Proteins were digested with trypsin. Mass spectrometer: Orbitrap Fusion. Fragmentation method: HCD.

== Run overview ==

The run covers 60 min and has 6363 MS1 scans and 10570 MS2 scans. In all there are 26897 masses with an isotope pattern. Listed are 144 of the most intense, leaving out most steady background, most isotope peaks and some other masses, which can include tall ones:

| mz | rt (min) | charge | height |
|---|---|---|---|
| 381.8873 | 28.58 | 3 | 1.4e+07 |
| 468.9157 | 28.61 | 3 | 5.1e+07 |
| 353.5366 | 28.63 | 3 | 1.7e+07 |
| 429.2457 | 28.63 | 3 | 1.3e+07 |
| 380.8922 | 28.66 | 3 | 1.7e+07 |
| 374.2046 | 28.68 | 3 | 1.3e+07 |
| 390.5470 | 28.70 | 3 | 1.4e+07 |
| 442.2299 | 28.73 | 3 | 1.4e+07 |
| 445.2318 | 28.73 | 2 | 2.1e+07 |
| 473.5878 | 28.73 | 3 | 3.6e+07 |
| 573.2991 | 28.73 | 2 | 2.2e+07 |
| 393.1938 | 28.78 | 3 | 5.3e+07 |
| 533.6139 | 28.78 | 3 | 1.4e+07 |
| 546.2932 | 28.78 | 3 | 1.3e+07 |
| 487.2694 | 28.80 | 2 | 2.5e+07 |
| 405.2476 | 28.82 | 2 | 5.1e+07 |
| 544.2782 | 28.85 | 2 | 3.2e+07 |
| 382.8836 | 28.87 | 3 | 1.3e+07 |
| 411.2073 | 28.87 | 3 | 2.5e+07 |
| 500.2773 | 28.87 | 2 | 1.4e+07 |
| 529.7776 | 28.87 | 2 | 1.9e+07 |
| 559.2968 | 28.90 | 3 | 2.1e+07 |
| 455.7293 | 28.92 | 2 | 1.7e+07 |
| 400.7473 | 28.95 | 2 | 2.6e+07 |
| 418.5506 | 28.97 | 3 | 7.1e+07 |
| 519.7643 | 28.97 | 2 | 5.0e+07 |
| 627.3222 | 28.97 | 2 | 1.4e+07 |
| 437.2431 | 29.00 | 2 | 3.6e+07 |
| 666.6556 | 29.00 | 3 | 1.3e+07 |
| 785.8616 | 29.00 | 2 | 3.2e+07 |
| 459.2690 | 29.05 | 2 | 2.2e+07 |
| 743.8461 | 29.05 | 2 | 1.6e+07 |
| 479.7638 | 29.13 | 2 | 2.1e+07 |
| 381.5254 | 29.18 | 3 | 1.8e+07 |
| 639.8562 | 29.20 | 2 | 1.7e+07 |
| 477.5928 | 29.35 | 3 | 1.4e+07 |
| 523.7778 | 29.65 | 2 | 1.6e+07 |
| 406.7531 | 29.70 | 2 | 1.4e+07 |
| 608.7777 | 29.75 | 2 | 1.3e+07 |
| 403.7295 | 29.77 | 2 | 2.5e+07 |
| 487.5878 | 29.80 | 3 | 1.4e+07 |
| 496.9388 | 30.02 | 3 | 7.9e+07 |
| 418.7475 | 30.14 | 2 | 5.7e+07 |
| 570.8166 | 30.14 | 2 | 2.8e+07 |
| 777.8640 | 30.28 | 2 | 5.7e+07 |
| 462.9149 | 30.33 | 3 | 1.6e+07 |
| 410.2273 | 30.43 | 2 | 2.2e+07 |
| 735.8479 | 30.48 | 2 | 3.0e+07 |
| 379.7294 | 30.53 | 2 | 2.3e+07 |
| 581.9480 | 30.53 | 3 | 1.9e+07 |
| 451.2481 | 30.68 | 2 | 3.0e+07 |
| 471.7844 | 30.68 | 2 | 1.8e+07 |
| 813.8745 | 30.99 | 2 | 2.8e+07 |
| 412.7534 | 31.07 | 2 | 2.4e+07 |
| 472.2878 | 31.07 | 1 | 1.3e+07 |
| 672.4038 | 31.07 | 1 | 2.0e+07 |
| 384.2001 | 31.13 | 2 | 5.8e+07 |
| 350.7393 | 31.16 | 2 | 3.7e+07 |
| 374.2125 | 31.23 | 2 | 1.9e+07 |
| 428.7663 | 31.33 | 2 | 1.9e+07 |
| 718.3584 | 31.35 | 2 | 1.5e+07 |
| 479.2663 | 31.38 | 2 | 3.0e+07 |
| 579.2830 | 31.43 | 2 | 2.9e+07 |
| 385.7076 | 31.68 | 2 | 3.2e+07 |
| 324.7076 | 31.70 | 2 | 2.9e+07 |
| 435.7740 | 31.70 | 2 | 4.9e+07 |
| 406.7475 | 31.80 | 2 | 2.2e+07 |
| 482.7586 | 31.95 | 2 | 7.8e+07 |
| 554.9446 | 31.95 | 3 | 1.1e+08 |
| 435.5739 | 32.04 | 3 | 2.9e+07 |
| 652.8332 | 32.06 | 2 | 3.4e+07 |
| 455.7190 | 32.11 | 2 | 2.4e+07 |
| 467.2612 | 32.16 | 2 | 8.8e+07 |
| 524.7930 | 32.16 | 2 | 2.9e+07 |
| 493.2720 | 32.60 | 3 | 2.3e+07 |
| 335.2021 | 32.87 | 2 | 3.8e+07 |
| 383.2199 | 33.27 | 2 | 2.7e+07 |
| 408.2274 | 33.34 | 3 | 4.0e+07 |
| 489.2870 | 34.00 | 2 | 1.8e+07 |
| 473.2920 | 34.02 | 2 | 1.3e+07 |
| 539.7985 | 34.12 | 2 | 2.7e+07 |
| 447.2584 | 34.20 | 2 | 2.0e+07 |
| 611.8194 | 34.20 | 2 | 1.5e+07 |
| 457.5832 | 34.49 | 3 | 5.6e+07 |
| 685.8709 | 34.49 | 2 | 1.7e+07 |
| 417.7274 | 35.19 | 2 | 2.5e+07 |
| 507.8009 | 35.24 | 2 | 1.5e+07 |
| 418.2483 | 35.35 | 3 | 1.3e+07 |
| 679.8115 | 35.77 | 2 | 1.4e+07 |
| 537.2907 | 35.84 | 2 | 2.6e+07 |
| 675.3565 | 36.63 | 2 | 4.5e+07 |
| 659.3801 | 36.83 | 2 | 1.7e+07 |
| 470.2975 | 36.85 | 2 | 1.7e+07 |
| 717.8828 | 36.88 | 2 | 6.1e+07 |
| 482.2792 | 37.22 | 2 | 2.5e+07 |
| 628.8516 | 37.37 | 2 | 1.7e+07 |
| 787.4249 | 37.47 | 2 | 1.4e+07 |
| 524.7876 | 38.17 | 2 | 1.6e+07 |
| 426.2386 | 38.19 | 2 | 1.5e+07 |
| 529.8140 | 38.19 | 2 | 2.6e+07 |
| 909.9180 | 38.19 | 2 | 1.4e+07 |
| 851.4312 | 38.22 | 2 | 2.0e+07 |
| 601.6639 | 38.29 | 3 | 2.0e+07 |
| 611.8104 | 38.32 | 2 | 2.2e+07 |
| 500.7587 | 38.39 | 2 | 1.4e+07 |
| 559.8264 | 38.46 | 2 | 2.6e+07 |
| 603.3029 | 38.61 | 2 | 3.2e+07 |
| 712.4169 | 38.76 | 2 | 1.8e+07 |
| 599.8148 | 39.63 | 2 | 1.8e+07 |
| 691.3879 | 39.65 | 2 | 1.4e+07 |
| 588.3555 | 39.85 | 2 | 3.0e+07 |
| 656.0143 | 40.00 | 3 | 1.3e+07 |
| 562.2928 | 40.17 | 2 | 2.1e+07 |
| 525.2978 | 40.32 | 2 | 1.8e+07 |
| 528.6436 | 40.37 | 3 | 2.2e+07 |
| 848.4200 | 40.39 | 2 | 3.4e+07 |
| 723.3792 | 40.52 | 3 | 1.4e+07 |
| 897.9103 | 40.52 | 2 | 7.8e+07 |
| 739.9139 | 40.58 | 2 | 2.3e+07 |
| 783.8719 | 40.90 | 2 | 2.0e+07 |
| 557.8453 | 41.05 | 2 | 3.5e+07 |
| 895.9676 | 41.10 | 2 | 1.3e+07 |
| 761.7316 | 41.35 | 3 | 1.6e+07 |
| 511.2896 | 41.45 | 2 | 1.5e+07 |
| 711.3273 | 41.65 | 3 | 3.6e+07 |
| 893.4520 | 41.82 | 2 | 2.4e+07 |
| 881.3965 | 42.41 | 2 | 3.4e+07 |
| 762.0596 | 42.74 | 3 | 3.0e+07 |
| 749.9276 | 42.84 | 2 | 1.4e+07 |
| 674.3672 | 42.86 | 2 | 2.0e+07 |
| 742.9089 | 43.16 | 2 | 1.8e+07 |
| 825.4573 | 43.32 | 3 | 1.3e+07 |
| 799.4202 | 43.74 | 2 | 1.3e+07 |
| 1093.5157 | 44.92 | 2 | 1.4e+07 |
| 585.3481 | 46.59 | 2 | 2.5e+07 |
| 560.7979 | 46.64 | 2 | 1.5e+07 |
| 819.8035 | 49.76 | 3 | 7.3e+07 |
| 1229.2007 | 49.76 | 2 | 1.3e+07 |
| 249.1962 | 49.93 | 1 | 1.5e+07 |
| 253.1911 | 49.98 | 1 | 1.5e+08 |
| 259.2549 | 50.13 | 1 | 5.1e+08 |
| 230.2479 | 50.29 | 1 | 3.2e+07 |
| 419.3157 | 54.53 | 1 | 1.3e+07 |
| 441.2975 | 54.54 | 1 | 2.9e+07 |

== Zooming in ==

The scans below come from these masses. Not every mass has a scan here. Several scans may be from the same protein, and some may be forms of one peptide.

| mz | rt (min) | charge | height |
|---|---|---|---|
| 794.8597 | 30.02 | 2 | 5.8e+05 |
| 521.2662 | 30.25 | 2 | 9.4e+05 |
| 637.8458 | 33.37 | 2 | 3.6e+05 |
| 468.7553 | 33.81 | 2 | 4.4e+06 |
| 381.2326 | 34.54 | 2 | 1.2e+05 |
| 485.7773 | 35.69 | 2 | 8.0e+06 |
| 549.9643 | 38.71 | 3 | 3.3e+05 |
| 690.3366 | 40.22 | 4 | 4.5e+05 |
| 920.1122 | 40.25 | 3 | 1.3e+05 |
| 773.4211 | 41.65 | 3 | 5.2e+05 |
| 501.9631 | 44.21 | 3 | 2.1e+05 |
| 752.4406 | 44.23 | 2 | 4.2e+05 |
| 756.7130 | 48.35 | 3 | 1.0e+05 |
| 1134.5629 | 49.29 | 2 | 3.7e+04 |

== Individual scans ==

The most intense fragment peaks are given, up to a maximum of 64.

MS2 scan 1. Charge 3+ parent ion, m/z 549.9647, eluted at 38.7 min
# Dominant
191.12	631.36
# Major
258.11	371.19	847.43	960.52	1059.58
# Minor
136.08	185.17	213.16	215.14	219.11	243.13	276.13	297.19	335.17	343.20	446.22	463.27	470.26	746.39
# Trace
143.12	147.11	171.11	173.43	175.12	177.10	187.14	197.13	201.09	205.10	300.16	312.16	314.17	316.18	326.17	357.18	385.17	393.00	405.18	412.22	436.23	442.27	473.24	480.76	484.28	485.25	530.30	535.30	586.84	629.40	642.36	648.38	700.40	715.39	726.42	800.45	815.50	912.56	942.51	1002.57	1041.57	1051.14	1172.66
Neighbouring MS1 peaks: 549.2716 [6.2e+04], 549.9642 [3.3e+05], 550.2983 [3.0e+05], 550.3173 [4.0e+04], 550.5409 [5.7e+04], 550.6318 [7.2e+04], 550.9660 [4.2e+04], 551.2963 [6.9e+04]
Possible identities:
  AFGAELVLTDPAKGMK	99%
Fragment annotation: 147.11 = y1; 335.17 = y3; 463.27 = y4; 631.36 = y6; 316.18 = y6++; 746.39 = y7; 847.43 = y8; 960.52 = y9; 480.76 = y9++; 1059.58 = y10; 530.30 = y10++; 1172.66 = y11; 586.84 = y11++; 715.39 = y14++; 219.11 = b2; 276.13 = b3; 942.51 = y9-H2O; 1041.57 = y10-H2O; 642.36 = y12-H2O++; 191.12 = a2; 177.10 = internal-FG-CO; 185.17 = internal-LV-CO; 187.14 = internal-LT-CO; 197.13 = internal-LT-H2O; 201.09 = internal-AE; 205.10 = internal-FG; 213.16 = internal-LV; 215.14 = internal-LT; 243.13 = internal-EL; 258.11 = internal-GAE; 297.19 = internal-PAK; 314.17 = internal-AEL; 371.19 = internal-GAEL; 385.17 = internal-TDPA; 405.18 = internal-FGAE; 412.22 = internal-DPAK; 485.25 = internal-PAKGM

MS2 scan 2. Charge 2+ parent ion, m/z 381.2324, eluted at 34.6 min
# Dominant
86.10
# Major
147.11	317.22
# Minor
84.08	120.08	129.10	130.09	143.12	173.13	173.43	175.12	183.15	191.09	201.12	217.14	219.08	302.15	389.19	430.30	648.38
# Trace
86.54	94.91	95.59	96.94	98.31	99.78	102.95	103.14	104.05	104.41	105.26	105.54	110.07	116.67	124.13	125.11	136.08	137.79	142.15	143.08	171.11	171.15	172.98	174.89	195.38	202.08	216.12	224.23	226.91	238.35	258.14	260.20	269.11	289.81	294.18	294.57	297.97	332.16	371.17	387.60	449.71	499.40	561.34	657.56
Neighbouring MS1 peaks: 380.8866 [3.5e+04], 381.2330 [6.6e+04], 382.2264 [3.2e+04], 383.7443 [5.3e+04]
Possible identities:
  LSMIGIK	99%
Fragment annotation: 147.11 = y1; 260.20 = y2; 317.22 = y3; 430.30 = y4; 561.34 = y5; 648.38 = y6; 201.12 = b2; 332.16 = b3; 129.10 = y1-H2O; 130.09 = y1-NH3; 173.13 = a2; 143.12 = internal-IG-CO; 171.11 = internal-IG; 191.09 = internal-SM-CO; 219.08 = internal-SM; 302.15 = internal-MIG; 389.19 = internal-SMIG; 84.08 = immonium K-NH3; 86.10 = immonium L/I; 104.05 = immonium M

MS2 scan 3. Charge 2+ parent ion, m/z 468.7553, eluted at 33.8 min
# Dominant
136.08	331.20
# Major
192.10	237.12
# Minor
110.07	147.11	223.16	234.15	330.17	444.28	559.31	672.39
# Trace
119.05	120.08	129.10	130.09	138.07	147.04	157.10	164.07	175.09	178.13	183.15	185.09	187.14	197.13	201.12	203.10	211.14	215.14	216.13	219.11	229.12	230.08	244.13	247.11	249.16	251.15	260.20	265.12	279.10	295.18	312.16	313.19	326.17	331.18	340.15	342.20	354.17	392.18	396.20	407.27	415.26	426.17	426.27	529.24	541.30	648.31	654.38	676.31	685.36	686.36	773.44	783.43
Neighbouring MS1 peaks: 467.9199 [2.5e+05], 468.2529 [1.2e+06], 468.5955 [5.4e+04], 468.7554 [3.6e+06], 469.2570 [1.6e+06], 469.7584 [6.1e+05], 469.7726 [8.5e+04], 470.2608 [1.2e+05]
Possible identities:
  DITYLPSK	90%
Fragment annotation: 147.11 = y1; 234.15 = y2; 331.20 = y3; 444.28 = y4; 229.12 = b2; 330.17 = b3; 129.10 = y1-H2O; 130.09 = y1-NH3; 216.13 = y2-H2O; 313.19 = y3-H2O; 426.27 = y4-H2O; 312.16 = b3-H2O; 685.36 = b6-H2O; 201.12 = a2; 157.10 = internal-PS-CO; 183.15 = internal-LP-CO; 185.09 = internal-PS; 187.14 = internal-IT-CO; 197.13 = internal-IT-H2O; 211.14 = internal-LP; 215.14 = internal-IT; 237.12 = internal-TY-CO; 247.11 = internal-TY-H2O; 265.12 = internal-TY; 136.08 = immonium Y

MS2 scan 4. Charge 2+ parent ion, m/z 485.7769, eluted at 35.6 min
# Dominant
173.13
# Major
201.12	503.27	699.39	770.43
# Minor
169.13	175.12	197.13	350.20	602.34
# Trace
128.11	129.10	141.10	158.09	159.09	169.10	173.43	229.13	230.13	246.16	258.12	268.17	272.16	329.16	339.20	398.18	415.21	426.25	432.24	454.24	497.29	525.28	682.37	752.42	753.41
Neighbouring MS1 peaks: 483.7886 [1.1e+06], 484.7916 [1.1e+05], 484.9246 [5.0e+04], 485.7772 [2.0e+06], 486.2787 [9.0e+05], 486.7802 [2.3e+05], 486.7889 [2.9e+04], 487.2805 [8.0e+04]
Possible identities:
  SIAPVAWAR	99%
Fragment annotation: 175.12 = y1; 246.16 = y2; 432.24 = y3; 503.27 = y4; 602.34 = y5; 699.39 = y6; 350.20 = y6++; 770.43 = y7; 201.12 = b2; 272.16 = b3; 158.09 = y1-NH3; 229.13 = y2-NH3; 415.21 = y3-NH3; 682.37 = y6-NH3; 753.41 = y7-NH3; 173.13 = a2; 141.10 = internal-AP-CO; 169.10 = internal-AP; 169.13 = internal-PV-CO; 197.13 = internal-PV; 230.13 = internal-AW-CO; 258.12 = internal-AW; 268.17 = internal-APV; 329.16 = internal-AWA; 339.20 = internal-APVA; 454.24 = internal-PVAW; 525.28 = internal-PVAWA; 159.09 = immonium W

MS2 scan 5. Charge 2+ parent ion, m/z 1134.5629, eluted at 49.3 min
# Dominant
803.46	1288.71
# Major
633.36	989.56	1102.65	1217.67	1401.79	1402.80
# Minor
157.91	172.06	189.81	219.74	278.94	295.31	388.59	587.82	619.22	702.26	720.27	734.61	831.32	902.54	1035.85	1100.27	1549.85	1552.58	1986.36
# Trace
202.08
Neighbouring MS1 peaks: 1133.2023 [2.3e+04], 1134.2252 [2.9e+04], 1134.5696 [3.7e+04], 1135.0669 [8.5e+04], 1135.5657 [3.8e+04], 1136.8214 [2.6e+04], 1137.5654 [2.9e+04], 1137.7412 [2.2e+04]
Possible identities:
  SGETEDTFIADLSVGLSTGQIK	90%
Fragment annotation: 633.36 = y6; 803.46 = y8; 902.54 = y9; 989.56 = y10; 1102.65 = y11; 1217.67 = y12; 1288.71 = y13; 1401.79 = y14; 619.22 = b6; 720.27 = b7; 702.26 = b7-H2O; 1402.80 = y14 M+1

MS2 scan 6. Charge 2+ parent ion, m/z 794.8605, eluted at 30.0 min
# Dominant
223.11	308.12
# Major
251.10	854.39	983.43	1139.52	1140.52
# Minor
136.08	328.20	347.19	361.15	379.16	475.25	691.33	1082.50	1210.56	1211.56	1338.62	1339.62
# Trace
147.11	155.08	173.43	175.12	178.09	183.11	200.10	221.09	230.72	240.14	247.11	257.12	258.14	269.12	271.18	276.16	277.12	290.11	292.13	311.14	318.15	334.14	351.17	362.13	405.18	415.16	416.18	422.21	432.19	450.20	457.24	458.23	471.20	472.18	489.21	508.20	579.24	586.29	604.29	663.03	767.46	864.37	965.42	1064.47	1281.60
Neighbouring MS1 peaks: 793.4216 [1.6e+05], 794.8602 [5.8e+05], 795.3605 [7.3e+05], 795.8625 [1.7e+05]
Possible identities:
  SYGAAGVEYSEQAEK	99%
Fragment annotation: 147.11 = y1; 276.16 = y2; 347.19 = y3; 475.25 = y4; 604.29 = y5; 691.33 = y6; 854.39 = y7; 983.43 = y8; 1082.50 = y9; 1139.52 = y10; 1210.56 = y11; 1281.60 = y12; 1338.62 = y13; 251.10 = b2; 308.12 = b3; 379.16 = b4; 450.20 = b5; 258.14 = y2-H2O; 457.24 = y4-H2O; 458.23 = y4-NH3; 586.29 = y5-H2O; 965.42 = y8-H2O; 290.11 = b3-H2O; 361.15 = b4-H2O; 432.19 = b5-H2O; 489.21 = b6-H2O; 223.11 = a2; 351.17 = a4; 422.21 = a5; 200.10 = internal-QA; 221.09 = internal-YG; 257.12 = internal-GAAG; 292.13 = internal-YGA; 416.18 = internal-SEQA; 508.20 = internal-YSEQ; 136.08 = immonium Y; 1140.52 = y10 M+1; 1211.56 = y11 M+1; 1339.62 = y13 M+1

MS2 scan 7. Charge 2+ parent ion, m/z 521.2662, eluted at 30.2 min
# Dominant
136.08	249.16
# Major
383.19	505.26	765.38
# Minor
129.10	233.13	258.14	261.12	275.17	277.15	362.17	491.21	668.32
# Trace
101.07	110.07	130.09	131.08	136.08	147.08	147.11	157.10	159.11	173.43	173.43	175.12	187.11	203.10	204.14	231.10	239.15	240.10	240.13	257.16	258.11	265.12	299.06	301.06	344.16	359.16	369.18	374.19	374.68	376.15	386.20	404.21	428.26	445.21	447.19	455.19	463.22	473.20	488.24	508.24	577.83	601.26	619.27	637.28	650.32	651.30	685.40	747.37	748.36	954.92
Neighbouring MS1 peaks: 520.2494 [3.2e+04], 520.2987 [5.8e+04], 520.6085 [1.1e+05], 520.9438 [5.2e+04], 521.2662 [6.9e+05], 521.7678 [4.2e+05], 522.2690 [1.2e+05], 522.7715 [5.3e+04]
Possible identities:
  YLPYTEQK	98%
Fragment annotation: 147.11 = y1; 275.17 = y2; 404.21 = y3; 505.26 = y4; 668.32 = y5; 765.38 = y6; 383.19 = y6++; 277.15 = b2; 129.10 = y1-H2O; 130.09 = y1-NH3; 257.16 = y2-H2O; 258.14 = y2-NH3; 386.20 = y3-H2O; 488.24 = y4-NH3; 650.32 = y5-H2O; 651.30 = y5-NH3; 747.37 = y6-H2O; 374.19 = y6-H2O++; 374.68 = y6-NH3++; 249.16 = a2; 203.10 = internal-TE-CO; 231.10 = internal-TE; 233.13 = internal-PY-CO; 240.10 = internal-EQ-H2O; 258.11 = internal-EQ; 261.12 = internal-PY; 265.12 = internal-YT; 344.16 = internal-PYT-H2O; 359.16 = internal-TEQ; 362.17 = internal-PYT; 491.21 = internal-PYTE; 619.27 = internal-PYTEQ; 101.07 = immonium Q; 136.08 = immonium Y

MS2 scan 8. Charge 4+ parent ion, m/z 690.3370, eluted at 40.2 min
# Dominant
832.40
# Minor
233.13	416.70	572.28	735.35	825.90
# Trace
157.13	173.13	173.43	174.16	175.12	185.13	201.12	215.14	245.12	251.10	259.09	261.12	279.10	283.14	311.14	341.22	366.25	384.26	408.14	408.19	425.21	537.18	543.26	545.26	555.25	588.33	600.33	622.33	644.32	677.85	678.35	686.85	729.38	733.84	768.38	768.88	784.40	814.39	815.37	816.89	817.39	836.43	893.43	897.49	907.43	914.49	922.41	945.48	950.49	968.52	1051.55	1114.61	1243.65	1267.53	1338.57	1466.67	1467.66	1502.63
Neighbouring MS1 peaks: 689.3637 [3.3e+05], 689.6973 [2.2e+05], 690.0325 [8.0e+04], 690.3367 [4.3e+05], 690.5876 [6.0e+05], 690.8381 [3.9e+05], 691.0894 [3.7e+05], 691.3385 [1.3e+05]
Possible identities:
  AIKASEEGKSIEEYDYLPYFYSR	99%
Fragment annotation: 175.12 = y1; 425.21 = y3; 572.28 = y4; 735.35 = y5; 832.40 = y6; 416.70 = y6++; 945.48 = y7; 185.13 = b2; 384.26 = b4; 600.33 = b6; 729.38 = b7; 914.49 = b9; 1114.61 = b11; 1243.65 = b12; 622.33 = b12++; 686.85 = b13++; 768.38 = b14++; 825.90 = b15++; 907.43 = b16++; 245.12 = y2-NH3; 408.19 = y3-NH3; 555.25 = y4-NH3; 814.39 = y6-H2O; 815.37 = y6-NH3; 366.25 = b4-H2O; 677.85 = b13-H2O++; 816.89 = b15-H2O++; 157.13 = a2; 173.13 = internal-SI-CO; 201.12 = internal-SI; 233.13 = internal-PY-CO; 251.10 = internal-YS; 259.09 = internal-EE; 261.12 = internal-PY; 279.10 = internal-YD; 283.14 = internal-YF-CO; 311.14 = internal-YF; 408.14 = internal-EYD; 537.18 = internal-EEYD; 678.35 = b13-H2O++ M+1; 768.88 = b14++ M+1; 817.39 = b15-H2O++ M+1

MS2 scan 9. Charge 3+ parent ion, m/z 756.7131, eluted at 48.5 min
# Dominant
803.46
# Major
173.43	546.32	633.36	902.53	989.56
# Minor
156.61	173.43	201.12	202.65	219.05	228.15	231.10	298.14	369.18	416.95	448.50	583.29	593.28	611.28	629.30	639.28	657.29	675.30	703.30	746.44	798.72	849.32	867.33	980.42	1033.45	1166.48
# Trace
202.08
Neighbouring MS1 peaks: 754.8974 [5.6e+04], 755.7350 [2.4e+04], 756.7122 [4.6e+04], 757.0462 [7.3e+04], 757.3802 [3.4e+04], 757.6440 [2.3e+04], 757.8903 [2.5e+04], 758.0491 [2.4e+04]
The same neutral mass as scan 5, at another charge. Shared peaks include that scan's y6, y8, y9 and y10.
Possible identities:
  SGETEDTFIADLSVGLSTGQIK	90%
Fragment annotation: 546.32 = y5; 633.36 = y6; 746.44 = y7; 803.46 = y8; 902.53 = y9; 989.56 = y10; 867.33 = b8; 980.42 = b9; 1166.48 = b11; 849.32 = b8-H2O; 1033.45 = b10-H2O; 201.12 = internal-LS; 231.10 = internal-ET

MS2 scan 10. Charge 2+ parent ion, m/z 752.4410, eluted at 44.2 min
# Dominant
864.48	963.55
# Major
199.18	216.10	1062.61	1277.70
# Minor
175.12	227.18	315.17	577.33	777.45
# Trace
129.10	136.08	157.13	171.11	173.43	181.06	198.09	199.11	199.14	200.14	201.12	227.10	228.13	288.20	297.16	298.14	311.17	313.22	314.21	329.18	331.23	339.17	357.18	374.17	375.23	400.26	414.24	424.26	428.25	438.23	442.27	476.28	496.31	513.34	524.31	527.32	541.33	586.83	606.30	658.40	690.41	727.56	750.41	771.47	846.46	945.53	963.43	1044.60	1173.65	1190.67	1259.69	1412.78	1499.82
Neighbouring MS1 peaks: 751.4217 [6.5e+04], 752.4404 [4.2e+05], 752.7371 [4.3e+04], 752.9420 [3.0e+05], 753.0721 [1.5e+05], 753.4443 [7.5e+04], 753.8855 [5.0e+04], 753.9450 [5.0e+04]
Possible identities:
  LISQVVSSLTTSLR	99%
Fragment annotation: 175.12 = y1; 288.20 = y2; 375.23 = y3; 476.28 = y4; 577.33 = y5; 690.41 = y6; 777.45 = y7; 864.48 = y8; 963.55 = y9; 1062.61 = y10; 1190.67 = y11; 1277.70 = y12; 227.18 = b2; 314.21 = b3; 442.27 = b4; 541.33 = b5; 846.46 = y8-H2O; 945.53 = y9-H2O; 1044.60 = y10-H2O; 1173.65 = y11-NH3; 586.83 = y11-H2O++; 1259.69 = y12-H2O; 424.26 = b4-H2O; 524.31 = b5-NH3; 199.18 = a2; 513.34 = a5; 198.09 = internal-SQ-H2O; 199.14 = internal-VV; 200.14 = internal-QV-CO; 201.12 = internal-IS; 216.10 = internal-SQ; 228.13 = internal-QV; 297.16 = internal-SQV-H2O; 311.17 = internal-ISQ-H2O; 315.17 = internal-SQV; 329.18 = internal-ISQ; 414.24 = internal-SQVV; 428.25 = internal-ISQV

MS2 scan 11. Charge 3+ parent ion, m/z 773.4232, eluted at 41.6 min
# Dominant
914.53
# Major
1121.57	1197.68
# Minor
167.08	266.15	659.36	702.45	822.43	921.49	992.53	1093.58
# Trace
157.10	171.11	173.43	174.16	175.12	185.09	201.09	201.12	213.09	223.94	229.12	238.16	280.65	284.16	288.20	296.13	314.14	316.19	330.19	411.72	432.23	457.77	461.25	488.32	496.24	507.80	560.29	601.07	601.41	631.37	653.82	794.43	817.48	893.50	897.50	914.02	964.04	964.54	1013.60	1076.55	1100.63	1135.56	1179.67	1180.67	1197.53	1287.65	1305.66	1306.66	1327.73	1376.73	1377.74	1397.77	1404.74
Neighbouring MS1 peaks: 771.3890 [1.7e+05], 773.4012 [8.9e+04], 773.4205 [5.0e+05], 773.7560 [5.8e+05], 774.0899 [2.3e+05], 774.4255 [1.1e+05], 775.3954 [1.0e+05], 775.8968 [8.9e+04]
Possible identities:
  RFQQVYVAEPSVPDTISILR	99%
Fragment annotation: 175.12 = y1; 288.20 = y2; 488.32 = y4; 601.41 = y5; 702.45 = y6; 817.48 = y7; 914.53 = y8; 457.77 = y8++; 1013.60 = y9; 1100.63 = y10; 1197.68 = y11; 1397.77 = y13; 432.23 = b3; 560.29 = b4; 280.65 = b4++; 659.36 = b5; 330.19 = b5++; 822.43 = b6; 411.72 = b6++; 921.49 = b7; 461.25 = b7++; 992.53 = b8; 1121.57 = b9; 1305.66 = b11; 1404.74 = b12; 897.50 = y8-NH3; 1179.67 = y11-H2O; 1180.67 = y11-NH3; 1287.65 = b11-H2O; 631.37 = a5; 794.43 = a6; 893.50 = a7; 964.54 = a8; 1093.58 = a9; 1376.73 = a12; 157.10 = internal-PS-CO; 167.08 = internal-PS-H2O; 171.11 = internal-VA; 185.09 = internal-PS; 201.09 = internal-AE; 201.12 = internal-IS; 213.09 = internal-PD; 266.15 = internal-PSV-H2O; 284.16 = internal-PSV; 296.13 = internal-EPS-H2O; 314.14 = internal-EPS; 496.24 = internal-PSVPD; 1377.74 = a12 M+1

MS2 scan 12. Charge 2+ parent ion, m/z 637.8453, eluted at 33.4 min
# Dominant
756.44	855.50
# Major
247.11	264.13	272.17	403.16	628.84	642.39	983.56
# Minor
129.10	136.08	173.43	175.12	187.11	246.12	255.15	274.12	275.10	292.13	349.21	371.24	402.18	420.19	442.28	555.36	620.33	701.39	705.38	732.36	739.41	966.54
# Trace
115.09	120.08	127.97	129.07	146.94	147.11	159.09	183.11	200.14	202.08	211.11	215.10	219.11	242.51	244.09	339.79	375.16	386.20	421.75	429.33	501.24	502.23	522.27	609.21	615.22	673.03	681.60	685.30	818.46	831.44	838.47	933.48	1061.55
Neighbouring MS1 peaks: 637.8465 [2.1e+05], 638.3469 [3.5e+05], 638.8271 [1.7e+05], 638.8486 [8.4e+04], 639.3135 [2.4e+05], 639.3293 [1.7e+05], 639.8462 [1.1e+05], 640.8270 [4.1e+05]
Possible identities:
  QYQVNSLAVPR	99%
Fragment annotation: 175.12 = y1; 272.17 = y2; 371.24 = y3; 442.28 = y4; 555.36 = y5; 642.39 = y6; 756.44 = y7; 855.50 = y8; 983.56 = y9; 292.13 = b2; 420.19 = b3; 255.15 = y2-NH3; 739.41 = y7-NH3; 838.47 = y8-NH3; 966.54 = y9-NH3; 274.12 = b2-H2O; 275.10 = b2-NH3; 402.18 = b3-H2O; 403.16 = b3-NH3; 501.24 = b4-H2O; 502.23 = b4-NH3; 264.13 = a2; 628.84 = parent-H2O++; 386.20 = internal-NSLA; 136.08 = immonium Y

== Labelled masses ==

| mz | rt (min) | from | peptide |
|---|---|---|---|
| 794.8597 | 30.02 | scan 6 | SYGAAGVEYSEQAEK |
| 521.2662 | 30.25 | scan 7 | YLPYTEQK |
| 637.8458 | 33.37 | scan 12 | QYQVNSLAVPR |
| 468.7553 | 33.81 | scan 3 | DITYLPSK |
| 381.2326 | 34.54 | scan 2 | LSMIGIK |
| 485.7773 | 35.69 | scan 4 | SIAPVAWAR |
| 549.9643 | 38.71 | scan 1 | AFGAELVLTDPAKGMK |
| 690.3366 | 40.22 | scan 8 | AIKASEEGKSIEEYDYLPYFYSR |
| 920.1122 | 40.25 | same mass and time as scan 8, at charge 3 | AIKASEEGKSIEEYDYLPYFYSR |
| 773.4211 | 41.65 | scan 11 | RFQQVYVAEPSVPDTISILR |
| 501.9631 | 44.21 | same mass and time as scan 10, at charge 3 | LISQVVSSLTTSLR |
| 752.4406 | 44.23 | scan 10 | LISQVVSSLTTSLR |
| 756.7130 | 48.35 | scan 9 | SGETEDTFIADLSVGLSTGQIK |
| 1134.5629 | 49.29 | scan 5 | SGETEDTFIADLSVGLSTGQIK |